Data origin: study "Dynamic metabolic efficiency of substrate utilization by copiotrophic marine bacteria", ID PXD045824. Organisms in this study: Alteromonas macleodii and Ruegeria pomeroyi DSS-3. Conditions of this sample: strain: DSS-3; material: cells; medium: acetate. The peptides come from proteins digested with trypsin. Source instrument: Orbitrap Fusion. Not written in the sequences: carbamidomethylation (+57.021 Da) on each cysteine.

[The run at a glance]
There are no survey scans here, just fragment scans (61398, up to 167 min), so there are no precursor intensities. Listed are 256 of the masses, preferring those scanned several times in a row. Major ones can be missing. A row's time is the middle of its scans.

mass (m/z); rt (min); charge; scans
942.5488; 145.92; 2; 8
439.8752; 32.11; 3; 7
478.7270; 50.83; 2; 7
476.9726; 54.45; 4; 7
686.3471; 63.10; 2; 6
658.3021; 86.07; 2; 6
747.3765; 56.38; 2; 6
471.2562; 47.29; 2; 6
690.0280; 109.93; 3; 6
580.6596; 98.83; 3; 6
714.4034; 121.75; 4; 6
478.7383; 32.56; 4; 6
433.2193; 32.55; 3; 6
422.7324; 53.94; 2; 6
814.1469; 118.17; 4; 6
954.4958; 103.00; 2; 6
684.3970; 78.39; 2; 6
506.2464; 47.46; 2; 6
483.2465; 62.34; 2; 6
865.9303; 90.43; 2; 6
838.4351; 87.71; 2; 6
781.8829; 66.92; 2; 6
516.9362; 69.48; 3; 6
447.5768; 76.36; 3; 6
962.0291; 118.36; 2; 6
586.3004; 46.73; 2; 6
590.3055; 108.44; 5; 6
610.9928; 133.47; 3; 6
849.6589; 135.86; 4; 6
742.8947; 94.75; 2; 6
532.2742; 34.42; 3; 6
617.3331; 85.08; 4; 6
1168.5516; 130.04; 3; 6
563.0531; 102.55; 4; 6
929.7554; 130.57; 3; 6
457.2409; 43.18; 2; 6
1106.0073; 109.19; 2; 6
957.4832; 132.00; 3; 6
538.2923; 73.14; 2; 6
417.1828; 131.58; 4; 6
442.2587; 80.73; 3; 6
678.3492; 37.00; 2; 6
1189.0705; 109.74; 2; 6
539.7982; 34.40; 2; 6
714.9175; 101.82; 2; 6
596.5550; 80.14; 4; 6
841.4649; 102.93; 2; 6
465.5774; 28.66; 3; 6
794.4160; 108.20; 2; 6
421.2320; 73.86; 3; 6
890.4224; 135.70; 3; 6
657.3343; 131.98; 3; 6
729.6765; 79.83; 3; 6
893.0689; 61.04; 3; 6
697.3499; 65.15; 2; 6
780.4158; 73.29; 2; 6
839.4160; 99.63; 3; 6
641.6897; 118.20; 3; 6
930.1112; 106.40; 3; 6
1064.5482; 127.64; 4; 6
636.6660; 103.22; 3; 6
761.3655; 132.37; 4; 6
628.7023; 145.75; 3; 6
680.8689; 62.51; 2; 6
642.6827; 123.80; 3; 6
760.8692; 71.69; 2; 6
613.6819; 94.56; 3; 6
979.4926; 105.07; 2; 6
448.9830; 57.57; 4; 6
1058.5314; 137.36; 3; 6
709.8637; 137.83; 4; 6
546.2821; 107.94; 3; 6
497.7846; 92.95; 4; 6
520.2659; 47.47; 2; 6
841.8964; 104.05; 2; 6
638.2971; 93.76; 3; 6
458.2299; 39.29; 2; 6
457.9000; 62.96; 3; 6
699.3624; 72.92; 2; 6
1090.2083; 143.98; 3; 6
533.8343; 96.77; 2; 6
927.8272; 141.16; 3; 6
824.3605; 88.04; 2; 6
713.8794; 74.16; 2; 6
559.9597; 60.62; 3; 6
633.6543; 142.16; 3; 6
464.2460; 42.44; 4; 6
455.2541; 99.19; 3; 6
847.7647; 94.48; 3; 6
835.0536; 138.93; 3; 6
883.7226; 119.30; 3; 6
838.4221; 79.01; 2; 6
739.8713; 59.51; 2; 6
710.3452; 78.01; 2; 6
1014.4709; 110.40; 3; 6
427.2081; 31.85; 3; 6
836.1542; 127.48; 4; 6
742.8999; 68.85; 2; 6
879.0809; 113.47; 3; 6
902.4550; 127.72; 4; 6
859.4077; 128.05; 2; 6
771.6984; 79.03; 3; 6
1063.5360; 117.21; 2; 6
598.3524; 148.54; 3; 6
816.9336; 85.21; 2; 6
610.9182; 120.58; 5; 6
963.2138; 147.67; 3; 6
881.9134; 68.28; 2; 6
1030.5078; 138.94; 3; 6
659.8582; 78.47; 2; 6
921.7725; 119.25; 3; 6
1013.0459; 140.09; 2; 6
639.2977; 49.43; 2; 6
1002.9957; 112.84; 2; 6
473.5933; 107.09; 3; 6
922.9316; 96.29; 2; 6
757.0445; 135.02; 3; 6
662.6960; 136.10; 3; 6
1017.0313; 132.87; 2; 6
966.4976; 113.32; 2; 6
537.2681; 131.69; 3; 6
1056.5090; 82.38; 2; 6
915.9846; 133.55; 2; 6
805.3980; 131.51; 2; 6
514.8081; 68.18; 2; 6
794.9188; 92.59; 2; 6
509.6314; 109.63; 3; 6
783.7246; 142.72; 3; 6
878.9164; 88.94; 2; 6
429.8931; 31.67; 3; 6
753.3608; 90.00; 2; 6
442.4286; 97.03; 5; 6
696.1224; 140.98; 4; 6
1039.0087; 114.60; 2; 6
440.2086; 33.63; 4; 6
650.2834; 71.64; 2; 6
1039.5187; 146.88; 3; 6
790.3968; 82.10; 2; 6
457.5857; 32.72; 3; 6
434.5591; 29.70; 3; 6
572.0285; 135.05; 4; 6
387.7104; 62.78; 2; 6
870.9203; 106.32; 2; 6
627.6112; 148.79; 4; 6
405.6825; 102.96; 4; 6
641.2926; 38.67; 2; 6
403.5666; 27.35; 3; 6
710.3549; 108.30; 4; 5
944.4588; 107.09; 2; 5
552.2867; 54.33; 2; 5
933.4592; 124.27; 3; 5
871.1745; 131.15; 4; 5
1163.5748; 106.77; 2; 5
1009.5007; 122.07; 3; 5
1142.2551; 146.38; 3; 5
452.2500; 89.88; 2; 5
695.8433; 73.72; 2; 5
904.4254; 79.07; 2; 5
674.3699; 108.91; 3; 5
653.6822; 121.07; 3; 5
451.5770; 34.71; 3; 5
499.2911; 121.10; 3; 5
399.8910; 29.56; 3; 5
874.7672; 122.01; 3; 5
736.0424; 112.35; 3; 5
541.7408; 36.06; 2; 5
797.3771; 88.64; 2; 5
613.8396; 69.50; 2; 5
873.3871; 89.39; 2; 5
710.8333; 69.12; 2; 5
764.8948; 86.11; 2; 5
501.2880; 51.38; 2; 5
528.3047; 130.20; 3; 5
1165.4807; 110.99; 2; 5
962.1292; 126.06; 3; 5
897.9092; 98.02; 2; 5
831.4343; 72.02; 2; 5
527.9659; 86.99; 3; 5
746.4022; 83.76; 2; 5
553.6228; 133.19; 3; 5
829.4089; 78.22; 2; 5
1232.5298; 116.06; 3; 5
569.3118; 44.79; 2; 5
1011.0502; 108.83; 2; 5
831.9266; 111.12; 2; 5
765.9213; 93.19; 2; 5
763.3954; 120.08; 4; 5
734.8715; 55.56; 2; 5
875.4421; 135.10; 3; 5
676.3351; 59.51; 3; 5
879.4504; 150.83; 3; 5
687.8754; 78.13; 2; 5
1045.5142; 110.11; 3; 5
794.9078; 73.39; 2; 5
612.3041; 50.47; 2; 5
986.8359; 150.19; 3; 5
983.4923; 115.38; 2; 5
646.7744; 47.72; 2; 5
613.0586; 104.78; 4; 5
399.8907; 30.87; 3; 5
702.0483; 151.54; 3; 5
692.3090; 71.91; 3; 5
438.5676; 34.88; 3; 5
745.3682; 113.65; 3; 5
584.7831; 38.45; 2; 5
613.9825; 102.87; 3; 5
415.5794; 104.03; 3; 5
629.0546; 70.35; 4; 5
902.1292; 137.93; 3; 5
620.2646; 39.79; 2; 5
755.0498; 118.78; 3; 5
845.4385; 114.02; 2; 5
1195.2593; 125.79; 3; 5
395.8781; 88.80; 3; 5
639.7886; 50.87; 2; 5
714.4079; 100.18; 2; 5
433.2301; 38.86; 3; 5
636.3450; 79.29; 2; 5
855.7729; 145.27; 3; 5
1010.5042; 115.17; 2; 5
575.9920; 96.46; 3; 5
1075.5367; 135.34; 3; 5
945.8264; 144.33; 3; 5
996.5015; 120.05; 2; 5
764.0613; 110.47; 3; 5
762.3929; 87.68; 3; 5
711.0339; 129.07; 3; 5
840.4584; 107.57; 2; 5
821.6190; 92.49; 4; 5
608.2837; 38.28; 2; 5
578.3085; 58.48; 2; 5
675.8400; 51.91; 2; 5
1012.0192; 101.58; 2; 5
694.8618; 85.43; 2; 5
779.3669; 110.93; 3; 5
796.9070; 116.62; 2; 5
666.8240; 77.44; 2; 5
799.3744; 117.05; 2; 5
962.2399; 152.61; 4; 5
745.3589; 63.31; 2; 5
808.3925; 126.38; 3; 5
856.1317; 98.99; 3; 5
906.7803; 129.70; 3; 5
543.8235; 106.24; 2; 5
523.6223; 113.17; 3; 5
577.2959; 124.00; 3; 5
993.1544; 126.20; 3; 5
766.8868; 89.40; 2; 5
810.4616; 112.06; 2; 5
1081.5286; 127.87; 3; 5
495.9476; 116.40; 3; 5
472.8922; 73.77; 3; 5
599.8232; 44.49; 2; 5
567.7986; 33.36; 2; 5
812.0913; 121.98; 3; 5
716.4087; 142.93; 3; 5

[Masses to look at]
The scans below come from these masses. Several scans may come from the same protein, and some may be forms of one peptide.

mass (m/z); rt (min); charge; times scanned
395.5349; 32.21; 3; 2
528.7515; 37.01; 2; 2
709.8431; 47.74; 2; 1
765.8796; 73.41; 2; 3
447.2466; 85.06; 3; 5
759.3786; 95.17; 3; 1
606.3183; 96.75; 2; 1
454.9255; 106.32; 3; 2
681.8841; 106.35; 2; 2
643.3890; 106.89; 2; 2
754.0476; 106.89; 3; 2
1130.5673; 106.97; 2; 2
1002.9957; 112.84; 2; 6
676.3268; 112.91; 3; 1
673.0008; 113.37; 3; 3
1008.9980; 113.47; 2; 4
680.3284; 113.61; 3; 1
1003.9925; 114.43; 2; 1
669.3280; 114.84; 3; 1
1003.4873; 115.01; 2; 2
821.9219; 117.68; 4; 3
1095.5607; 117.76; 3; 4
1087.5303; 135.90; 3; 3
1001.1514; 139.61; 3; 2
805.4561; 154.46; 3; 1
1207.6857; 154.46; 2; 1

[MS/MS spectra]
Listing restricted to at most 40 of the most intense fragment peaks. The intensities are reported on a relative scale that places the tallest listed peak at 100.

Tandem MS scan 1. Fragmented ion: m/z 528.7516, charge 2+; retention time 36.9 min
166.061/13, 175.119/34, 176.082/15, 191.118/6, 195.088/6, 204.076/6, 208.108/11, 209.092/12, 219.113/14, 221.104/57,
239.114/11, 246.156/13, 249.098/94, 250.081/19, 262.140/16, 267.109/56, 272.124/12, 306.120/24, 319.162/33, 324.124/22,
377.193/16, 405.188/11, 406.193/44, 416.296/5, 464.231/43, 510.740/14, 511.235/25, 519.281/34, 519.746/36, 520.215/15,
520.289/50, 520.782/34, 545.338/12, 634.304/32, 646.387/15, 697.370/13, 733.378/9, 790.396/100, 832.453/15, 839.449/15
Sequences that fit:
* EHGVDLSGDK (firm, 99%)
Peak annotations: 195.088 int(HG) | 239.114 a2 | 249.098 b2-H2O | 262.140 y2 | 267.109 b2 | 272.124 int(GVD) | 306.120 b3-H2O | 319.162 y3 | 405.188 b4-H2O | 406.193 y4 | 464.231 y9^2 | 519.281 y5 | 519.746 precursor-H2O^2 | 520.215 b5-H2O | 634.304 y6 | 733.378 y7 | 790.396 y8
Apparently also in the isolation window: QPDATELKR, 2+, precursor 529.29. Ions: 175.119 y1 | 416.296 y3 | 545.338 y4 | 646.387 y5 | 832.453 y7

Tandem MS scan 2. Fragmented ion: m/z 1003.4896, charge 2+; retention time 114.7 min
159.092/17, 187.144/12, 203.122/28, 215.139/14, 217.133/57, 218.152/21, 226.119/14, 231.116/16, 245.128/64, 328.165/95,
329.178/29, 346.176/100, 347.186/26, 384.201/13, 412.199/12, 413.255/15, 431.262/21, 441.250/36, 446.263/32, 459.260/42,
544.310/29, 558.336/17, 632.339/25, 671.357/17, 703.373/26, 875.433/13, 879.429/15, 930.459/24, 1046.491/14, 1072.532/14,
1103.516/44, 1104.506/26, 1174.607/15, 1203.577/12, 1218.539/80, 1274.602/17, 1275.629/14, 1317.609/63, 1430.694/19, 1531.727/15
Sequences that fit:
* MVPFTIVN(deam)GGNGDAWVEAK (firm, 98%)
Peak annotations: 159.092 Imm-W | 187.144 int(TI-CO) | 203.122 a2 | 215.139 int(TI) | 217.133 int(PF-CO) | 218.152 y2 | 231.116 b2 | 245.128 int(PF) | 328.165 b3 | 329.178 y3-H2O | 346.176 int(PFT) | 347.186 y3 | 446.263 y4 | 459.260 int(PFTI) | 632.339 y5 | 671.357 b6-H2O | 703.373 y6 | 875.433 y8 | 879.429 y17-H2O^2 | 1046.491 y10 | 1103.516 y11 | 1218.539 y12 | 1317.609 y13 | 1430.694 y14 | 1531.727 y15

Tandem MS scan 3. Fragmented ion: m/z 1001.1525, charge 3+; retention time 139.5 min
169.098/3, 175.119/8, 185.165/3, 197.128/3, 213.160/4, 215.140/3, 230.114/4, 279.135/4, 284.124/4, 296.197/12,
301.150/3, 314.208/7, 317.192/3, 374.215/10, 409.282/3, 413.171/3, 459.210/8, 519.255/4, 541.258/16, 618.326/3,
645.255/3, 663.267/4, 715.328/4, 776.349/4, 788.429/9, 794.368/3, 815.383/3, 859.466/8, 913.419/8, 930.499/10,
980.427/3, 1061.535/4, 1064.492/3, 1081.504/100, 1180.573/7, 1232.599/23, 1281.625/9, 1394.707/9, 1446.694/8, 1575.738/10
Sequences that fit:
* ETAESYLGEEVTQAVITVPAYFNDAQR (good, 90%)
Peak annotations: 169.098 int(PA) | 175.119 y1 | 185.165 int(VI-CO) | 197.128 int(VP) | 213.160 int(VI) | 215.140 int(IT) | 230.114 int(TQ) | 284.124 b3-H2O | 296.197 int(VIT-H2O) | 301.150 int(TQA) | 314.208 int(VIT) | 374.215 y3 | 413.171 b4-H2O | 459.210 int(EEVT) | 541.258 y9^2 | 663.267 b6-H2O | 776.349 b7-H2O | 794.368 b7 | 913.419 y7 | 980.427 b9 | 1064.492 y9-NH3 | 1081.504 y9 | 1180.573 y10 | 1281.625 y11 | 1394.707 y12

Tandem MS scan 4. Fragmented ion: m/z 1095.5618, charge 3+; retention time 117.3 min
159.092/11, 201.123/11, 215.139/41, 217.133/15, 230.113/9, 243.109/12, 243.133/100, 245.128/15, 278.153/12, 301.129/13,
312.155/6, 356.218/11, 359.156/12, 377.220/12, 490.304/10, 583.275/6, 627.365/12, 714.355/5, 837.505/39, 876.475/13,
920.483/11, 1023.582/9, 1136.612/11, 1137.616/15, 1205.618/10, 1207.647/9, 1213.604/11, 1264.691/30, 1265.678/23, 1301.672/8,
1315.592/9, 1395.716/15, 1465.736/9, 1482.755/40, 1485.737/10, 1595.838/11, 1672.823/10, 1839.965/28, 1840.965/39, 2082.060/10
Sequences that fit:
* IELSSTTQTEINQPFISMGANGQPLHLVMK (firm, 99%)
Peak annotations: 201.123 int(LS) | 215.139 a2 | 217.133 int(PF-CO) | 230.113 int(TQ) | 243.109 int(NQ) | 243.133 b2 | 245.128 int(PF) | 278.153 y2 | 356.218 b3 | 359.156 int(QTE) | 377.220 y3 | 490.304 y4 | 627.365 y5 | 837.505 y7 | 920.483 y17^2 | 1136.612 y10 | 1137.616 y10 M+1 | 1207.647 y11 | 1264.691 y12 | 1395.716 y13 | 1465.736 y14-NH3 | 1482.755 y14 | 1595.838 y15 | 1672.823 b15-NH3 | 1839.965 y17 | 1840.965 y17 M+1 | 2082.060 y19

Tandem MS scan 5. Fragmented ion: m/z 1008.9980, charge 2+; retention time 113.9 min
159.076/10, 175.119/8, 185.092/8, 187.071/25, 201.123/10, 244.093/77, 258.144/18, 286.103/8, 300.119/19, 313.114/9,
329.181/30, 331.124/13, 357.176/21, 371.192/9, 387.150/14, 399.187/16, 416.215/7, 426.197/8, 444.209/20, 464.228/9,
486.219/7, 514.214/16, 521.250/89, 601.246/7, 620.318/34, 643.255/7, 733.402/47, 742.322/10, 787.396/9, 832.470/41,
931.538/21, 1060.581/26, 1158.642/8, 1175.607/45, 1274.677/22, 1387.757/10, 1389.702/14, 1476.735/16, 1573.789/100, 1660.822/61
Sequences that fit:
* DAGISPSDVDEVVLVGGMTR (firm, 99%)
Peak annotations: 159.076 a2 | 175.119 y1 | 185.092 int(SP) | 187.071 b2 | 201.123 int(IS) | 244.093 b3 | 258.144 int(GIS) | 300.119 int(PSD) | 329.181 a4 | 357.176 b4 | 387.150 int(SPSD) | 399.187 int(PSDV) | 416.215 a5 | 426.197 b5-H2O | 444.209 b5 | 464.228 y4 | 514.214 int(PSDVD) | 521.250 y5 | 620.318 y6 | 643.255 int(PSDVDE) | 733.402 y7 | 787.396 y15^2 | 832.470 y8 | 931.538 y9 | 1060.581 y10 | 1175.607 y11 | 1274.677 y12 | 1389.702 y13 | 1476.735 y14 | 1573.789 y15 | 1660.822 y16

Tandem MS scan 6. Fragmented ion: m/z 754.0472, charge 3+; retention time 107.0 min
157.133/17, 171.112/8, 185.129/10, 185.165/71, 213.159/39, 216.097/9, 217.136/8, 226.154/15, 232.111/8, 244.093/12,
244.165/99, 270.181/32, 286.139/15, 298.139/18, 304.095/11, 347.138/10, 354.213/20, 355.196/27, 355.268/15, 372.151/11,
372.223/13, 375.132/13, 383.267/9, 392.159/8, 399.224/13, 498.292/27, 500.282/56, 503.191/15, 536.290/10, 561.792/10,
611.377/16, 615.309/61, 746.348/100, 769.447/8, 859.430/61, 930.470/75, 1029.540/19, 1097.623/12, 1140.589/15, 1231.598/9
Sequences that fit:
* VIGIDLGTTNSCVAIMDGAQPK (firm, 99%)
Peak annotations: 157.133 int(AI-CO) | 171.112 int(IG) | 185.129 int(AI) | 185.165 a2 | 213.159 b2 | 216.097 int(TN) | 226.154 y2-H2O | 244.093 int(DGA) | 244.165 y2 | 270.181 b3 | 286.139 int(GID) | 304.095 int(MDG) | 347.138 int(SCV) | 354.213 y3-H2O | 355.196 y3-NH3 | 355.268 a4 | 372.151 int(DGAQ) | 372.223 y3 | 375.132 int(MDGA) | 383.267 b4 | 399.224 int(IGID) | 498.292 b5 | 500.282 y5 | 611.377 b6 | 615.309 y6 | 746.348 y7 | 769.447 b8 | 859.430 y8 | 930.470 y9 | 1029.540 y10 | 1231.598 b12

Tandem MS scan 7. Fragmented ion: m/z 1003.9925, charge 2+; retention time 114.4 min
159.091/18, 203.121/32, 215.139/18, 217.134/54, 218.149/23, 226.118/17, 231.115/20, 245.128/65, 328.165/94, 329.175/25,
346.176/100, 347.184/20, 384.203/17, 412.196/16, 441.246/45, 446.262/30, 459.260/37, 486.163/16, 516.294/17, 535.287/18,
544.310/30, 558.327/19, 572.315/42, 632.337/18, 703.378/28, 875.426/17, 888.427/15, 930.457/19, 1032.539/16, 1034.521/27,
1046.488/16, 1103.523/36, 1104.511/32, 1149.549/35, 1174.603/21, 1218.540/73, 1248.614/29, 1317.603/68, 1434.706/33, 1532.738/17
Sequences that fit:
* M(ox)VPFSIVNGGNGDAWVEAK (good, 90%)
Peak annotations: 159.091 Imm-W | 218.149 y2 | 446.262 y4 | 632.337 y5 | 703.378 y6 | 875.426 y8 | 930.457 y18^2 | 1046.488 y10 | 1103.523 y11

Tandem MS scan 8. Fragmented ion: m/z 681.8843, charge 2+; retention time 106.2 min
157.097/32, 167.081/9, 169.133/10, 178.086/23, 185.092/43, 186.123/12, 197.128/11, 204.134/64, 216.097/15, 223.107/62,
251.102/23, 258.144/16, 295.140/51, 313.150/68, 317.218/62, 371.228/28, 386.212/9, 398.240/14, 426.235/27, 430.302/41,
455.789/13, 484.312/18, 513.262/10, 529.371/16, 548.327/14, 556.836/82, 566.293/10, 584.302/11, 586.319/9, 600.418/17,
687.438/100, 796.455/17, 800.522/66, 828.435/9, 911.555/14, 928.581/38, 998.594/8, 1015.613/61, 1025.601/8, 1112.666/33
Sequences that fit:
* YSPSQISAVILGK (firm, 99%)
Peak annotations: 157.097 int(SP-CO) | 167.081 int(SP-H2O) | 185.092 int(SP) | 186.123 y2-H2O | 204.134 y2 | 216.097 int(SQ) | 223.107 a2 | 251.102 b2 | 258.144 int(SAV) | 295.140 int(PSQ-H2O) | 313.150 int(PSQ) | 317.218 y3 | 371.228 int(ISAV) | 426.235 int(PSQI) | 430.302 y4 | 455.789 y9-H2O^2 | 513.262 int(PSQIS) | 529.371 y5 | 548.327 y11-NH3^2 | 556.836 y11^2 | 584.302 int(PSQISA) | 687.438 y7 | 800.522 y8 | 911.555 y9-NH3 | 928.581 y9 | 998.594 y10-NH3 | 1015.613 y10 | 1112.666 y11

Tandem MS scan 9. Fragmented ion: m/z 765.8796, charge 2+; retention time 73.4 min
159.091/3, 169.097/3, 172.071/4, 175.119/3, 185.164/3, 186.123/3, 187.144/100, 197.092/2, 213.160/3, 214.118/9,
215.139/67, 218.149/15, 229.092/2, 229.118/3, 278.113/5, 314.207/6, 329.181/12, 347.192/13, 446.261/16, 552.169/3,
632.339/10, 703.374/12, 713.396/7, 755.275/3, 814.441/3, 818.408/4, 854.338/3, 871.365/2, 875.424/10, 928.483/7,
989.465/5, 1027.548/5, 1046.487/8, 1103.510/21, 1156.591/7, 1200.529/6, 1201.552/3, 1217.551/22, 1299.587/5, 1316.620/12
Against scan 2, this peptide measures about 475.22 Da lighter. Shared peaks include that scan's y2, y3, y4, y5, y6, y8, y10 and y11.
Sequences that fit:
* TIVNGGNGDAWVEAK (firm, 99%)
Peak annotations: 159.091 Imm-W | 172.071 int(NG) | 185.164 int(IV-CO) | 186.123 int(VN-CO) | 187.144 a2 | 213.160 int(IV) | 214.118 int(VN) | 215.139 b2 | 218.149 y2 | 229.092 int(NGG) | 229.118 int(VE) | 314.207 b3 | 329.181 y3-H2O | 347.192 y3 | 446.261 y4 | 632.339 y5 | 703.374 y6 | 818.408 y7 | 875.424 y8 | 989.465 y9 | 1046.487 y10 | 1103.510 y11 | 1200.529 y12-NH3 | 1217.551 y12 | 1299.587 y13-NH3 | 1316.620 y13

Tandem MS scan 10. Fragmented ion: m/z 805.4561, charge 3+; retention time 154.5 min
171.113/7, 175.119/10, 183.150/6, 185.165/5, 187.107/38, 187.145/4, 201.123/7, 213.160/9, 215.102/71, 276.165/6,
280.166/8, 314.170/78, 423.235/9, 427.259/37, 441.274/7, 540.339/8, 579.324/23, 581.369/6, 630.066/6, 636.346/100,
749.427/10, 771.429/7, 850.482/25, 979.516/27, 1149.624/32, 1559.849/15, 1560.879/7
Sequences that fit:
* DVVLLDVTPLSLGIETLGGVFTR (firm, 99%)
Peak annotations: 171.113 int(LG) | 175.119 y1 | 185.165 int(VL-CO) | 187.107 a2 | 201.123 int(VT) | 213.160 int(VL) | 215.102 b2 | 276.165 y2 | 314.170 b3 | 423.235 y3 | 427.259 b4 | 540.339 b5 | 579.324 y5 | 636.346 y6 | 749.427 y7 | 771.429 y15-H2O^2 | 850.482 y8 | 979.516 y9 | 1149.624 y11

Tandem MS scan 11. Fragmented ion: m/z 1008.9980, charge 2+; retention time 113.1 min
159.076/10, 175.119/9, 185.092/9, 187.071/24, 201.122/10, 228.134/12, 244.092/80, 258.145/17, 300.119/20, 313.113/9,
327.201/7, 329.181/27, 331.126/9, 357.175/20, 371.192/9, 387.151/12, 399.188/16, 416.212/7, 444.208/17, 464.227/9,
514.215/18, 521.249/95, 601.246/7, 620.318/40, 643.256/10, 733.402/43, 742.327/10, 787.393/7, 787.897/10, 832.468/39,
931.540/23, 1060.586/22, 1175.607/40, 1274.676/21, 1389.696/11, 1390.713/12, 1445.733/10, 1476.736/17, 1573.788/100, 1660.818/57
The same precursor as scan 5. Shared peaks include scan 5's y10, y11, y12, y13, y14, y15, y15^2 and y16.
Sequences that fit:
* DAGISPSDVDEVVLVGGMTR (firm, 99%)
Peak annotations: 159.076 a2 | 175.119 y1 | 185.092 int(SP) | 187.071 b2 | 201.122 int(IS) | 244.092 b3 | 258.145 int(GIS) | 300.119 int(PSD) | 327.201 int(LVGG) | 329.181 a4 | 357.175 b4 | 387.151 int(SPSD) | 399.188 int(PSDV) | 416.212 a5 | 444.208 b5 | 464.227 y4 | 514.215 int(PSDVD) | 521.249 y5 | 620.318 y6 | 643.256 int(PSDVDE) | 733.402 y7 | 787.393 y15^2 | 787.897 y15^2 M+1 | 832.468 y8 | 931.540 y9 | 1060.586 y10 | 1175.607 y11 | 1274.676 y12 | 1389.696 y13 | 1476.736 y14 | 1573.788 y15 | 1660.818 y16

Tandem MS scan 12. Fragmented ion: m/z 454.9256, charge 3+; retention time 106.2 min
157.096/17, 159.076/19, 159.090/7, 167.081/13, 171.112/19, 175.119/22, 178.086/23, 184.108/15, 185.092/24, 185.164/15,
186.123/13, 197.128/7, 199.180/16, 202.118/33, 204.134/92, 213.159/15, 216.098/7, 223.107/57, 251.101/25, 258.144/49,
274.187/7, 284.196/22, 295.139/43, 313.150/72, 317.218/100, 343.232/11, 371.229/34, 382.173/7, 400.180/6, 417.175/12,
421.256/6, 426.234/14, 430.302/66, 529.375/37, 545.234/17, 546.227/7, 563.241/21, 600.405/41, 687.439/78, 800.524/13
The same neutral mass as scan 8, at another charge and at about the same time. The peaks in common include that scan's b2, y2, y3, y4, y5, y7 and y8.
Sequences that fit:
* YSPSQISAVILGK (firm, 99%)
Peak annotations: 157.096 int(SP-CO) | 159.076 int(SA) | 167.081 int(SP-H2O) | 171.112 int(AV) | 185.092 int(SP) | 185.164 int(VI-CO) | 186.123 y2-H2O | 204.134 y2 | 213.159 int(VI) | 216.098 int(SQ) | 223.107 a2 | 251.101 b2 | 258.144 int(SAV) | 284.196 int(AVI) | 295.139 int(PSQ-H2O) | 313.150 int(PSQ) | 317.218 y3 | 371.229 int(ISAV) | 400.180 int(SPSQ) | 417.175 b4-H2O | 426.234 int(PSQI) | 430.302 y4 | 529.375 y5 | 545.234 b5-H2O | 563.241 b5 | 600.405 y6 | 687.439 y7 | 800.524 y8

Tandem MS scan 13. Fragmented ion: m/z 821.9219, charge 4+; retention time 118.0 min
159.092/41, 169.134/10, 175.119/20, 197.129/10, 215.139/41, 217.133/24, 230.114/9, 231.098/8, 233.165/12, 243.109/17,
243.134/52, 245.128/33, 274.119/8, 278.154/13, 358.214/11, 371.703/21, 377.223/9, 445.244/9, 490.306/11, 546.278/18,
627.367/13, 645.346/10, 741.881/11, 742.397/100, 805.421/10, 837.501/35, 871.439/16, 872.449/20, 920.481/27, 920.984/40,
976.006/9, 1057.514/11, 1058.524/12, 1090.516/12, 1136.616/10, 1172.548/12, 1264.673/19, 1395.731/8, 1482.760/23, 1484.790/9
Same neutral mass as scan 4, at another charge. The peaks in common include scan 4's y4, y5, y7, y10, y12, y13, y14 and y17^2.
Sequences that fit:
* IELSSTTQTEINQPFISMGANGQPLHLVMK (good, 90%)
Peak annotations: 215.139 a2 | 243.109 int(GAN) | 243.134 b2 | 278.154 y2 | 358.214 int(PFI) | 377.223 y3 | 445.244 int(PFIS) | 490.306 y4 | 627.367 y5 | 741.881 y14^2 | 837.501 y7 | 920.481 y17^2 | 920.984 y17^2 M+1 | 976.006 y18-NH3^2 | 1090.516 b10 | 1136.616 y10 | 1264.673 y12 | 1395.731 y13 | 1482.760 y14
Apparently also in the isolation window: TPIYDWSNANGADWEPVGQWR, 3+, precursor 821.38. Ions: 175.119 y1 | 546.278 y4 | 645.346 y5 | 742.397 y6 | 871.439 y7 | 1172.548 y9

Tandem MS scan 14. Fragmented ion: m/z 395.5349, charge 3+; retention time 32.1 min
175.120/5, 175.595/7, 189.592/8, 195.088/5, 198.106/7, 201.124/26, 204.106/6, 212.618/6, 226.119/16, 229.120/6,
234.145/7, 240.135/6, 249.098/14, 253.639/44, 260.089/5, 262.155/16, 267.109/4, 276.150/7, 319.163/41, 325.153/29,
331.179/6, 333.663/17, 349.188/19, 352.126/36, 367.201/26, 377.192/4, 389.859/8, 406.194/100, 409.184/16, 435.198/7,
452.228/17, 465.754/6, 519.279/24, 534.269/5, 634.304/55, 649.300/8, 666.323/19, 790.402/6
Relative to scan 1, this peptide measures about 128.09 Da heavier. Recurring here: scan 1's y3, y4, y5, y6 and y8.
Sequences that fit:
* KEHGVDLSGDK (firm, 99%)
Peak annotations: 189.592 b3-NH3^2 | 195.088 y4-NH3^2 | 198.106 b3^2 | 201.124 int(LS) | 229.120 int(DL) | 240.135 b2-H2O | 249.098 int(EH-H2O) | 260.089 int(SGD) | 267.109 int(EH) | 276.150 b5^2 | 319.163 y3 | 325.153 b6-NH3^2 | 333.663 b6^2 | 377.192 b3-H2O | 389.859 precursor-NH3^3 | 406.194 y4 | 409.184 int(HGVD) | 435.198 b4-NH3 | 452.228 b4 | 519.279 y5 | 534.269 b5-NH3 | 634.304 y6 | 649.300 b6-NH3 | 666.323 b6 | 790.402 y8

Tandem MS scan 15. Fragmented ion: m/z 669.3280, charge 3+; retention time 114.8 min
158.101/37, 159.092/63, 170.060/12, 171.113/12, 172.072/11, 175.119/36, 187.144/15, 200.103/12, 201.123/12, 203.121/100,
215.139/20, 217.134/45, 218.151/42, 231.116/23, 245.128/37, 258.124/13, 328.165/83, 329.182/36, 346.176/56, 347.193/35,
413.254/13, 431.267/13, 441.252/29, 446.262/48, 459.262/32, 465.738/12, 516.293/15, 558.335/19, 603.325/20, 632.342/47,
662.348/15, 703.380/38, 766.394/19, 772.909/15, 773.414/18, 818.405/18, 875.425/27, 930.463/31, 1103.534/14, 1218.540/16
Same neutral mass as scan 2, in a different charge state and at about the same time. Shared peaks include that scan's b3, y2, y3, y4, y5, y6, y8 and y12.
Sequences that fit:
* MVPFTIVN(deam)GGNGDAWVEAK (fair, 70%)
* MVPFTIVNGGN(deam)GDAWVEAK (speculative, 25%)
The fragments leave the site open.
Peak annotations (best match): 159.092 Imm-W | 172.072 int(GN) | 187.144 int(TI-CO) | 201.123 y2-NH3 | 203.121 a2 | 215.139 int(TI) | 217.134 int(PF-CO) | 218.151 y2 | 231.116 b2 | 245.128 int(PF) | 258.124 int(AW) | 328.165 b3 | 329.182 y3-H2O | 346.176 int(PFT) | 347.193 y3 | 446.262 y4 | 459.262 int(PFTI) | 632.342 y5 | 703.380 y6 | 818.405 y7 | 875.425 y8 | 1218.540 y12

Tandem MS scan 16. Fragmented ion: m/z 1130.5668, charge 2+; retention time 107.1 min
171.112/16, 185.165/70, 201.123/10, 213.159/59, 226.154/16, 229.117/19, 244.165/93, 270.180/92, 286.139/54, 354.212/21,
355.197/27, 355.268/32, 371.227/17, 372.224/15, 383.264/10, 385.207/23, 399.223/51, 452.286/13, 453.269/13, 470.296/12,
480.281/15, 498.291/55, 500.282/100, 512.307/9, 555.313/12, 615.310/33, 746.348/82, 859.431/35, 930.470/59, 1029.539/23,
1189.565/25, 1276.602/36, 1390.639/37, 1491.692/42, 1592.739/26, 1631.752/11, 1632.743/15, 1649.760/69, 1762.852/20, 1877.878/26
Same neutral mass as scan 6, in a different charge state and at about the same time. The peaks in common include that scan's y2, y3, y5, y6, y7, y8, y9 and y10.
Sequences that fit:
* VIGIDLGTTNSCVAIMDGAQPK (firm, 99%)
Peak annotations: 171.112 int(IG) | 185.165 a2 | 201.123 int(ID-CO) | 213.159 b2 | 226.154 y2-H2O | 229.117 int(ID) | 244.165 y2 | 270.180 b3 | 286.139 int(GID) | 354.212 y3-H2O | 355.197 y3-NH3 | 355.268 a4 | 372.224 y3 | 383.264 b4 | 399.223 int(IGID) | 470.296 a5 | 480.281 b5-H2O | 498.291 b5 | 500.282 y5 | 615.310 y6 | 746.348 y7 | 859.431 y8 | 930.470 y9 | 1029.539 y10 | 1189.565 y11 | 1276.602 y12 | 1390.639 y13 | 1491.692 y14 | 1592.739 y15 | 1631.752 y16-H2O | 1632.743 y16-NH3 | 1649.760 y16 | 1762.852 y17 | 1877.878 y18

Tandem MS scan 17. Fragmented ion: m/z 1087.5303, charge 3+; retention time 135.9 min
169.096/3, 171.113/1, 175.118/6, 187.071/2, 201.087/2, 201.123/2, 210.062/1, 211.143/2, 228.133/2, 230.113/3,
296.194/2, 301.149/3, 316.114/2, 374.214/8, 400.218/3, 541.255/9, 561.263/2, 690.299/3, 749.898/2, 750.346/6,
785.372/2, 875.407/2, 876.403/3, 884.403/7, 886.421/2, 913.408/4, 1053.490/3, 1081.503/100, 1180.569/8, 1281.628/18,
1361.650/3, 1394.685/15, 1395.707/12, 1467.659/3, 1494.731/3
Relative to scan 3, the neutral mass is about 259.13 Da heavier. Shared peaks include that scan's y1, y3, y7, y9, y9^2, y10, y11 and y12. Shifted by that mass: that scan's b7 to 1053.490 (b9 here).
Sequences that fit:
* MKETAESYLGEEVTQAVITVPAYFNDAQR (good, 90%)
Peak annotations: 169.096 int(PA) | 171.113 int(LG) | 175.118 y1 | 187.071 int(GE) | 201.087 int(AE) | 201.123 int(VT) | 230.113 int(TQ) | 301.149 int(TQA) | 316.114 int(GEE) | 374.214 y3 | 400.218 int(VTQA) | 541.255 y9^2 | 561.263 b5 | 690.299 b6 | 750.346 y6 | 875.407 b16-H2O^2 | 884.403 b16^2 | 913.408 y7 | 1053.490 b9 | 1081.503 y9 | 1180.569 y10 | 1281.628 y11 | 1394.685 y12 | 1467.659 b13

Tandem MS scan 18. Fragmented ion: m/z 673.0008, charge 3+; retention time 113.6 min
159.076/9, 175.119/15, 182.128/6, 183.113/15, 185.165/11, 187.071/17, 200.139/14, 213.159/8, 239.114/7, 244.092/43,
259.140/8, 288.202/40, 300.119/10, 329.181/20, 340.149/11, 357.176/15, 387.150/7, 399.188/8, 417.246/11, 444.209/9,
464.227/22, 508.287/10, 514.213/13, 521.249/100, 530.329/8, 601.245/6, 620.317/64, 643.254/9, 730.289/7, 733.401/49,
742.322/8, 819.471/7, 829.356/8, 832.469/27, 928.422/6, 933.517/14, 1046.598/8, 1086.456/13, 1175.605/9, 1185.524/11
The same neutral mass as scan 5, in a different charge state and at about the same time. Shared peaks include that scan's b5, y1, y4, y5, y6, y7, y8 and y11.
Sequences that fit:
* DAGISPSDVDEVVLVGGMTR (firm, 99%)
Peak annotations: 159.076 a2 | 175.119 y1 | 185.165 int(VL-CO) | 187.071 b2 | 213.159 int(VL) | 244.092 b3 | 259.140 y2-NH3 | 300.119 int(PSD) | 329.181 a4 | 357.176 b4 | 387.150 int(SPSD) | 399.188 int(PSDV) | 444.209 b5 | 464.227 y4 | 514.213 int(PSDVD) | 521.249 y5 | 620.317 y6 | 643.254 int(PSDVDE) | 733.401 y7 | 832.469 y8 | 1086.456 b11 | 1175.605 y11 | 1185.524 b12

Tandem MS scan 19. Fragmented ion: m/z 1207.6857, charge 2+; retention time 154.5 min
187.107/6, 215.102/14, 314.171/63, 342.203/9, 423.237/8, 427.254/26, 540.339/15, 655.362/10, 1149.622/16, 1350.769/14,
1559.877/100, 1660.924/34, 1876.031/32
The same neutral mass as scan 10, in a different charge state and at about the same time. Shared peaks include that scan's b2, b3, b4, b5, y3 and y11.
Sequences that fit:
* DVVLLDVTPLSLGIETLGGVFTR (good, 90%)
Peak annotations: 187.107 a2 | 215.102 b2 | 314.171 b3 | 342.203 int(LLD) | 423.237 y3 | 427.254 b4 | 540.339 b5 | 655.362 b6 | 1149.622 y11 | 1559.877 y15 | 1660.924 y16

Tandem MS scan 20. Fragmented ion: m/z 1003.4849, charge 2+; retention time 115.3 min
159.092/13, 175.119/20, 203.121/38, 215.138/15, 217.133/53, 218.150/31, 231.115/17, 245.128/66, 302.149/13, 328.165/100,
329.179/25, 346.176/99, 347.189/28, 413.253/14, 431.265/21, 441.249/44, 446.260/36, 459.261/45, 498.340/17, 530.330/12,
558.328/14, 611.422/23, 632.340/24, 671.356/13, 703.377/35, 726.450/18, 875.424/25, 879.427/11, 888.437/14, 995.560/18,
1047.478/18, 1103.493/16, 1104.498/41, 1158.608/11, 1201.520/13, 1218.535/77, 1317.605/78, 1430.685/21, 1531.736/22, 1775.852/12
The same precursor as scan 2. A modification may sit on another residue here, which would move the fragments between the two sites. Shared peaks include that scan's y4, y5, y6, y8, y12, y13, y14 and y15.
Sequences that fit:
* MVPFTIVNGGN(deam)GDAWVEAK (good, 95%)
Peak annotations: 159.092 Imm-W | 203.121 a2 | 215.138 int(TI) | 217.133 int(PF-CO) | 218.150 y2 | 231.115 b2 | 245.128 int(PF) | 328.165 b3 | 329.179 y3-H2O | 346.176 int(PFT) | 347.189 y3 | 446.260 y4 | 459.261 int(PFTI) | 558.328 int(PFTIV) | 632.340 y5 | 671.356 b6-H2O | 703.377 y6 | 875.424 y8 | 879.427 y17-H2O^2 | 888.437 y17^2 | 1047.478 y10 | 1104.498 y11 | 1201.520 y12-NH3 | 1218.535 y12 | 1317.605 y13 | 1430.685 y14 | 1531.736 y15 | 1775.852 y17

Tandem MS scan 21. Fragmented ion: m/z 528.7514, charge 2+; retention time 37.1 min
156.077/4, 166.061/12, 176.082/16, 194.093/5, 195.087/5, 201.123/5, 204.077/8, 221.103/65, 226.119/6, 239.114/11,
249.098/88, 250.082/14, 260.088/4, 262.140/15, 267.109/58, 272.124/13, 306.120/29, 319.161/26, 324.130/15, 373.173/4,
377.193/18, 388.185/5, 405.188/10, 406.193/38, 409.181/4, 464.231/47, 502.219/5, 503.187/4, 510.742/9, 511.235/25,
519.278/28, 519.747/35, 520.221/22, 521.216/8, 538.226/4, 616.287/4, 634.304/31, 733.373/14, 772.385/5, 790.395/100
The same precursor as scan 1 and at about the same time. The peaks in common include scan 1's y2, y3, y4, y5, y6, y7, y8 and y9^2.
Sequences that fit:
* EHGVDLSGDK (firm, 99%)
Peak annotations: 195.087 int(HG) | 201.123 int(LS) | 239.114 a2 | 249.098 b2-H2O | 260.088 int(SGD) | 262.140 y2 | 267.109 b2 | 272.124 int(GVD) | 306.120 b3-H2O | 319.161 y3 | 324.130 b3 | 373.173 int(DLSG) | 388.185 y4-H2O | 405.188 b4-H2O | 406.193 y4 | 409.181 int(HGVD) | 464.231 y9^2 | 519.278 y5 | 519.747 precursor-H2O^2 | 538.226 b5 | 634.304 y6 | 733.373 y7 | 772.385 y8-H2O | 790.395 y8

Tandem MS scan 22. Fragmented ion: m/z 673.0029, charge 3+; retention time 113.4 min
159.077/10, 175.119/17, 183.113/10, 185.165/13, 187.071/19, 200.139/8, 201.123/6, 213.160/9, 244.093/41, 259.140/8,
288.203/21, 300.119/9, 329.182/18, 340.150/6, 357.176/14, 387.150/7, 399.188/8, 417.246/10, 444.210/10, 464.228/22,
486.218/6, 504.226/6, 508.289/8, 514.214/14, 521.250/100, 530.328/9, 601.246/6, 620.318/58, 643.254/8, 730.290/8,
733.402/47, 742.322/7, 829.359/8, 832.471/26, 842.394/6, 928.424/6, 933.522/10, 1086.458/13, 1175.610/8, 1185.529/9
Same neutral mass as scan 5, at another charge and at about the same time. The peaks in common include scan 5's b5, y1, y4, y5, y6, y7, y8 and y11.
Sequences that fit:
* DAGISPSDVDEVVLVGGMTR (firm, 99%)
Peak annotations: 159.077 a2 | 175.119 y1 | 183.113 int(IS-H2O) | 185.165 int(VL-CO) | 187.071 b2 | 201.123 int(IS) | 213.160 int(VL) | 244.093 b3 | 259.140 y2-NH3 | 300.119 int(PSD) | 329.182 a4 | 357.176 b4 | 387.150 int(SPSD) | 399.188 int(PSDV) | 444.210 b5 | 464.228 y4 | 504.226 y5-NH3 | 514.214 int(PSDVD) | 521.250 y5 | 620.318 y6 | 643.254 int(PSDVDE) | 733.402 y7 | 832.471 y8 | 842.394 b9 | 1086.458 b11 | 1175.610 y11 | 1185.529 b12

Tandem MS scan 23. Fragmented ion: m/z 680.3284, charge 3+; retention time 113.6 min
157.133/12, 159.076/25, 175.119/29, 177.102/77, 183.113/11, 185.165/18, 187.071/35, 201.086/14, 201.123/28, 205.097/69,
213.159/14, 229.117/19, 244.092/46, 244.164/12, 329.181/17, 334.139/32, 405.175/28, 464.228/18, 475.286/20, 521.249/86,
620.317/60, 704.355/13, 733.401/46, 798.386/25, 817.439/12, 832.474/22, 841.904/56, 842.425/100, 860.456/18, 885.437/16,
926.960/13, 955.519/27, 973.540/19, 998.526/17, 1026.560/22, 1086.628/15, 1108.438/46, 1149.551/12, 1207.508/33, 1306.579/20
Against scan 22, the neutral mass is about 21.98 Da heavier. Recurring here: scan 22's b2, b3, y1, y4, y5, y6, y7 and y8. Shifted by that mass: that scan's b11 to 1108.438, b12 to 1207.508.
Sequences that fit:
* DAGISPSDVDEVVLVGGMTR + a sodium ion in place of a proton (+21.982 Da) (site open) (good, 90%)
Peak annotations: 159.076 a2 | 175.119 y1 | 183.113 int(IS-H2O) | 185.165 int(VL-CO) | 187.071 b2 | 201.123 int(IS) | 213.159 int(VL) | 229.117 int(EV) | 244.092 b3 | 329.181 int(AGIS) | 464.228 y4 | 521.249 y5 | 620.317 y6 | 733.401 y7 | 798.386 y15^2 | 832.474 y8 | 841.904 y16^2 | 926.960 y18^2 | 1108.438 b11 | 1207.508 b12 | 1306.579 b13

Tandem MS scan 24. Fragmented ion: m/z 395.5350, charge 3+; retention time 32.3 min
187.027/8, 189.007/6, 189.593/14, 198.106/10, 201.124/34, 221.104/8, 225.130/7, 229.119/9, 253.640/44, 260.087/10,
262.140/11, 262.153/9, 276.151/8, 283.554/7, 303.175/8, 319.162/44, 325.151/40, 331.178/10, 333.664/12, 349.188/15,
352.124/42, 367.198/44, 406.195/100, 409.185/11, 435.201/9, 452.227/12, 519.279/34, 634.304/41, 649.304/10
The same precursor as scan 14 and at about the same time. Shared peaks include scan 14's b3^2, b4, b5^2, b6^2, y3, y4, y5 and y6.
Sequences that fit:
* KEHGVDLSGDK (firm, 99%)
Peak annotations: 189.593 b3-NH3^2 | 198.106 b3^2 | 201.124 int(LS) | 229.119 int(DL) | 260.087 int(SGD) | 262.140 y2 | 276.151 b5^2 | 319.162 y3 | 325.151 b6-NH3^2 | 333.664 b6^2 | 406.195 y4 | 409.185 int(HGVD) | 435.201 b4-NH3 | 452.227 b4 | 519.279 y5 | 634.304 y6

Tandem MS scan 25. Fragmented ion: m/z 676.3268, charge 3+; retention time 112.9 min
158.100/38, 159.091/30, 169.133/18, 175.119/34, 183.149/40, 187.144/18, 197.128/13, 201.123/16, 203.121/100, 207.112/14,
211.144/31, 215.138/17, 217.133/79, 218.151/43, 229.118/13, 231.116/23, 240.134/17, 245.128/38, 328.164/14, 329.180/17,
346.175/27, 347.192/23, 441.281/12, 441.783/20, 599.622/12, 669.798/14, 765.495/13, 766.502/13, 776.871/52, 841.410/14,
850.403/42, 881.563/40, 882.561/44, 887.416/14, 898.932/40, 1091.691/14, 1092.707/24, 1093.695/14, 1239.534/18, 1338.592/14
Sequences that fit:
* MVPFTIVNGGNGDAWVEAK + a sodium ion in place of a proton (+21.982 Da) (site open) (tentative, 40%)
Peak annotations: 159.091 Imm-W | 169.133 int(VP-CO) | 187.144 int(TI-CO) | 197.128 int(VP) | 201.123 y2-NH3 | 203.121 a2 | 215.138 int(TI) | 217.133 int(PF-CO) | 218.151 y2 | 229.118 int(VE) | 231.116 b2 | 245.128 int(PF) | 328.164 b3 | 329.180 y3-H2O | 346.175 int(PFT) | 347.192 y3 | 599.622 y17^3 | 669.798 y13^2 | 776.871 y15^2 | 850.403 y16^2 | 898.932 y17^2 | 1239.534 y12 | 1338.592 y13

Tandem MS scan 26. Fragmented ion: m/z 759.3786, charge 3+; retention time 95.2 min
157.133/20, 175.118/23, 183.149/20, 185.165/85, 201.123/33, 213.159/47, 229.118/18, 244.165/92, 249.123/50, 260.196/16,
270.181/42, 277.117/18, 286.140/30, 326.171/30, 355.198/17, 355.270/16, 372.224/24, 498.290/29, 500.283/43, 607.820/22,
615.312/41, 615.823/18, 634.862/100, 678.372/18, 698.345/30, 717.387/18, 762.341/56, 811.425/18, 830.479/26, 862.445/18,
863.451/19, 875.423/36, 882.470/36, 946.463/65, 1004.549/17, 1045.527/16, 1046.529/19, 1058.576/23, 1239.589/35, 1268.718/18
Compared with scan 6, this peptide measures about 15.99 Da heavier. The peaks in common include that scan's b2, b3, b5, y2, y3, y5 and y6. Shifted by that mass: that scan's y7 to 762.341, y8 to 875.423, y9 to 946.463, y10 to 1045.527.
Sequences that fit:
* VIGIDLGTTNSCVAIM(ox)DGAQPK (firm, 99%)
Peak annotations: 185.165 a2 | 201.123 int(ID-CO) | 213.159 b2 | 229.118 int(ID) | 244.165 y2 | 270.181 b3 | 286.140 int(GID) | 355.198 y3-NH3 | 372.224 y3 | 498.290 b5 | 500.283 y5 | 615.312 y6 | 698.345 y7-CH4SO | 762.341 y7 | 811.425 y8-CH4SO | 875.423 y8 | 882.470 y9-CH4SO | 946.463 y9 | 1045.527 y10 | 1046.529 y10 M+1

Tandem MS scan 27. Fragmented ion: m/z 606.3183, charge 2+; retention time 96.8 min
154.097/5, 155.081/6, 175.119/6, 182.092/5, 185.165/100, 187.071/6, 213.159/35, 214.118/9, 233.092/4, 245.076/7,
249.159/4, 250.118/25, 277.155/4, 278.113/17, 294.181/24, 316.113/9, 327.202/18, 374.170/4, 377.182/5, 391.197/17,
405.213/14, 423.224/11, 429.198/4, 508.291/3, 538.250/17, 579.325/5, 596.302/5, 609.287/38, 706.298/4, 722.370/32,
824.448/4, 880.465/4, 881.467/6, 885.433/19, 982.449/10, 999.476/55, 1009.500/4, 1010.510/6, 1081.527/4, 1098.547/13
Sequences that fit:
* IVNYLADEFK (firm, 99%)
Peak annotations: 185.165 a2 | 187.071 int(AD) | 213.159 b2 | 214.118 int(VN) | 245.076 int(DE) | 250.118 int(NY-CO) | 277.155 y2-NH3 | 278.113 int(NY) | 294.181 y2 | 316.113 int(ADE) | 327.202 b3 | 377.182 int(VNY) | 391.197 int(NYL) | 405.213 y3-H2O | 423.224 y3 | 429.198 int(LADE) | 538.250 y4 | 609.287 y5 | 722.370 y6 | 885.433 y7 | 982.449 y8-NH3 | 999.476 y8 | 1081.527 y9-NH3 | 1098.547 y9

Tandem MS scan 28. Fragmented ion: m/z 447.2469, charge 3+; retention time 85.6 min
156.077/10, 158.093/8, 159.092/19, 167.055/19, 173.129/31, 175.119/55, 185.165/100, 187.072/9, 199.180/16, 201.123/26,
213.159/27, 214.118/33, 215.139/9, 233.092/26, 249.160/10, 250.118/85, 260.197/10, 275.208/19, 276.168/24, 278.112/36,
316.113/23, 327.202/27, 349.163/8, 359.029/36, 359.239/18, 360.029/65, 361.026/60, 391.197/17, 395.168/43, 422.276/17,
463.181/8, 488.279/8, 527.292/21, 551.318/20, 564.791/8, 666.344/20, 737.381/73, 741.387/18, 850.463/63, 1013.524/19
Relative to scan 27, the neutral mass is about 128.10 Da heavier. Shared peaks include scan 27's b2 and b3. Shifted by that mass: that scan's y2 to 422.276 (y3 here), y3 to 551.318 (y4 here), y4 to 666.344 (y5 here), y5 to 737.381 (y6 here), y6 to 850.463 (y7 here).
Sequences that fit:
* IVNYLADEFKK (firm, 99%)
Peak annotations: 185.165 a2 | 213.159 b2 | 275.208 y2 | 316.113 int(ADE) | 327.202 b3 | 391.197 int(NYL) | 422.276 y3 | 463.181 int(ADEF) | 551.318 y4 | 666.344 y5 | 737.381 y6 | 850.463 y7 | 1013.524 y8

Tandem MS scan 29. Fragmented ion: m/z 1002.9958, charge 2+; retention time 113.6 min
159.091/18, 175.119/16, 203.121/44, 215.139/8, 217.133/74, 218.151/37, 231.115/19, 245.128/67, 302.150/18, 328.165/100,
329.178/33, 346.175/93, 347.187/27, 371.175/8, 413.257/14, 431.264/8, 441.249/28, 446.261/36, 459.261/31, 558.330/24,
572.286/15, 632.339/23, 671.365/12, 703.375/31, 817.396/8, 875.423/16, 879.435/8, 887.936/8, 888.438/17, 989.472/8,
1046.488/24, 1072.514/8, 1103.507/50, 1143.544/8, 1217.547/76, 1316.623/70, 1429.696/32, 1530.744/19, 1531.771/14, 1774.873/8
Relative to scan 20, the neutral mass is about 0.98 Da lighter. The peaks in common include that scan's b2, b3, y2, y3, y4, y5, y6 and y8. Shifted by that mass: scan 20's y10 to 1046.488, y11 to 1103.507, y12 to 1217.547, y13 to 1316.623, y14 to 1429.696.
Sequences that fit:
* MVPFTIVNGGNGDAWVEAK (firm, 99%)
Peak annotations: 159.091 Imm-W | 203.121 a2 | 215.139 int(TI) | 217.133 int(PF-CO) | 218.151 y2 | 231.115 b2 | 245.128 int(PF) | 328.165 b3 | 329.178 y3-H2O | 346.175 int(PFT) | 347.187 y3 | 446.261 y4 | 459.261 int(PFTI) | 558.330 int(PFTIV) | 632.339 y5 | 671.365 b6-H2O | 703.375 y6 | 875.423 y8 | 879.435 y17-NH3^2 | 887.936 y17^2 | 888.438 y17^2 M+1 | 989.472 y9 | 1046.488 y10 | 1103.507 y11 | 1217.547 y12 | 1316.623 y13 | 1429.696 y14 | 1530.744 y15 | 1774.873 y17

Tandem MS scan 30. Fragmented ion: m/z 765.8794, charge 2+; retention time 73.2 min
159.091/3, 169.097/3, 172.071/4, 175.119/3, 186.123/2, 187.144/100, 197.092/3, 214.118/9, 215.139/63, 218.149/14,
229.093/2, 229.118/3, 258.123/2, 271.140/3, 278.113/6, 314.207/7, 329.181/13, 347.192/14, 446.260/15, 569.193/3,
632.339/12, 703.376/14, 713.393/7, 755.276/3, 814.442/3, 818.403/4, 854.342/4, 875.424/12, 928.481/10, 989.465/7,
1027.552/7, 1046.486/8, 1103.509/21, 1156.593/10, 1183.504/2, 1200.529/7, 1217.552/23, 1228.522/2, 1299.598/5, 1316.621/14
Same precursor as scan 9 and at about the same time. The peaks in common include that scan's y6, y7, y8, y9, y10, y11, y12 and y13.
Sequences that fit:
* TIVNGGNGDAWVEAK (firm, 99%)
Peak annotations: 159.091 Imm-W | 172.071 int(NG) | 186.123 int(VN-CO) | 187.144 a2 | 214.118 int(VN) | 215.139 b2 | 218.149 y2 | 229.093 int(NGG) | 229.118 int(VE) | 258.123 int(AW) | 271.140 int(VNG) | 314.207 b3 | 329.181 y3-H2O | 347.192 y3 | 446.260 y4 | 632.339 y5 | 703.376 y6 | 818.403 y7 | 875.424 y8 | 989.465 y9 | 1046.486 y10 | 1103.509 y11 | 1200.529 y12-NH3 | 1217.552 y12 | 1299.598 y13-NH3 | 1316.621 y13

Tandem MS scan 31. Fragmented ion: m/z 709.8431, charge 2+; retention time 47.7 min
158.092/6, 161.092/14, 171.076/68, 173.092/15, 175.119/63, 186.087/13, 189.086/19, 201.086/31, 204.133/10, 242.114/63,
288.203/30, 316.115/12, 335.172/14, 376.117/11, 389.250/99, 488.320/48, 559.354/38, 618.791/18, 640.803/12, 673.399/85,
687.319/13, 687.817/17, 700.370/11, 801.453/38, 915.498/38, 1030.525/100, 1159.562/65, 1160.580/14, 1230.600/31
Sequences that fit:
* STAEDNQNAVTIR (firm, 99%)
Peak annotations: 158.092 y1-NH3 | 161.092 a2 | 171.076 b2-H2O | 173.092 int(TA) | 175.119 y1 | 186.087 int(NA) | 189.086 b2 | 201.086 int(AE) | 242.114 b3-H2O | 288.203 y2 | 316.115 int(AED) | 389.250 y3 | 488.320 y4 | 559.354 y5 | 673.399 y6 | 801.453 y7 | 915.498 y8 | 1030.525 y9 | 1159.562 y10 | 1230.600 y11

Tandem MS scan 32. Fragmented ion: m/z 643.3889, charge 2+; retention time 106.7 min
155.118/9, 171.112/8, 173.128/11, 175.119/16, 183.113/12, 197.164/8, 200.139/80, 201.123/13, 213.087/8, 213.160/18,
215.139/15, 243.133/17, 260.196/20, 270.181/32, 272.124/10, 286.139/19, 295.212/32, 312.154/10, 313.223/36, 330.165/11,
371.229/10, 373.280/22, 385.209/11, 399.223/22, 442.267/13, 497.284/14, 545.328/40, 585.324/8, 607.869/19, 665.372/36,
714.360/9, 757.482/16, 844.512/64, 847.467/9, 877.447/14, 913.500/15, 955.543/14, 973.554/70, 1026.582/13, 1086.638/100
Sequences that fit:
* AKLESLVGDLIK (firm, 99%)
Peak annotations: 173.128 int(SL-CO) | 183.113 b2-NH3 | 200.139 b2 | 201.123 int(SL) | 213.160 int(LV) | 215.139 int(LE-CO) | 243.133 int(LE) | 260.196 y2 | 270.181 int(LVG) | 272.124 int(VGD) | 286.139 int(GDL) | 295.212 b3-H2O | 312.154 int(LES-H2O) | 313.223 b3 | 330.165 int(LES) | 371.229 b7^2 | 373.280 y3 | 385.209 int(LVGD) | 399.223 int(GDLI) | 442.267 b4 | 545.328 y5 | 607.869 y11^2 | 757.482 y7 | 844.512 y8 | 913.500 b9 | 955.543 y9-H2O | 973.554 y9 | 1026.582 b10 | 1086.638 y10

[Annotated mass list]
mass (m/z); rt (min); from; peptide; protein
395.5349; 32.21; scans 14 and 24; KEHGVDLSGDK; dnaK
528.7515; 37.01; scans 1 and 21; EHGVDLSGDK; dnaK
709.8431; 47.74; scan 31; STAEDNQNAVTIR; dnaK
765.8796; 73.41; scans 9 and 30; TIVNGGNGDAWVEAK; dnaK
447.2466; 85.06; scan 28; IVNYLADEFKK; dnaK
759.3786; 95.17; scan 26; VIGIDLGTTNSCVAIM(ox)DGAQPK; dnaK
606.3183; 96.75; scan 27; IVNYLADEFK; dnaK
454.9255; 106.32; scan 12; YSPSQISAVILGK; dnaK
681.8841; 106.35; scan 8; YSPSQISAVILGK; dnaK
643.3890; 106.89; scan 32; AKLESLVGDLIK; dnaK
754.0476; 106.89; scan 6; VIGIDLGTTNSCVAIMDGAQPK; dnaK
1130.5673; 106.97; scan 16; VIGIDLGTTNSCVAIMDGAQPK; dnaK
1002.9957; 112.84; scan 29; MVPFTIVNGGNGDAWVEAK; dnaK
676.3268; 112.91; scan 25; MVPFTIVNGGNGDAWVEAK, carrying a sodium ion in place of a proton (+21.982 Da) at an undetermined site (only a guess); dnaK, if the peptide is right
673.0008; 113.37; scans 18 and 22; DAGISPSDVDEVVLVGGMTR; dnaK
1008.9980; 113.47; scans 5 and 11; DAGISPSDVDEVVLVGGMTR; dnaK
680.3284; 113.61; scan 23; DAGISPSDVDEVVLVGGMTR, carrying a sodium ion in place of a proton (+21.982 Da) at an undetermined site; dnaK
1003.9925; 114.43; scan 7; M(ox)VPFSIVNGGNGDAWVEAK; a variant or close relative of dnaK
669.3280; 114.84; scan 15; MVPFTIVN(deam)GGNGDAWVEAK (site uncertain); dnaK
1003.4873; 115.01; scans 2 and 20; MVPFTIVN(deam)GGNGDAWVEAK; dnaK
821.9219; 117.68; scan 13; IELSSTTQTEINQPFISMGANGQPLHLVMK; dnaK
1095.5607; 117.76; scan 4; IELSSTTQTEINQPFISMGANGQPLHLVMK; dnaK
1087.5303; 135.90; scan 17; MKETAESYLGEEVTQAVITVPAYFNDAQR; dnaK
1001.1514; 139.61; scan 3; ETAESYLGEEVTQAVITVPAYFNDAQR; dnaK
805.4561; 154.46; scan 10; DVVLLDVTPLSLGIETLGGVFTR; dnaK
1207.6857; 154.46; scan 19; DVVLLDVTPLSLGIETLGGVFTR; dnaK

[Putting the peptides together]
- Scans 1, 2, 3, 4, 5, 6, 7, 8, 9, 10, 11, 12, 13, 14, 15, 16, 17, 18, 19, 20, 21, 22, 23, 24, 26, 27, 28, 29, 30, 31 and 32: 16 peptides of Chaperone protein DnaK (dnaK, Q5LWJ6) or of its close relatives. Scan 25 may belong here too.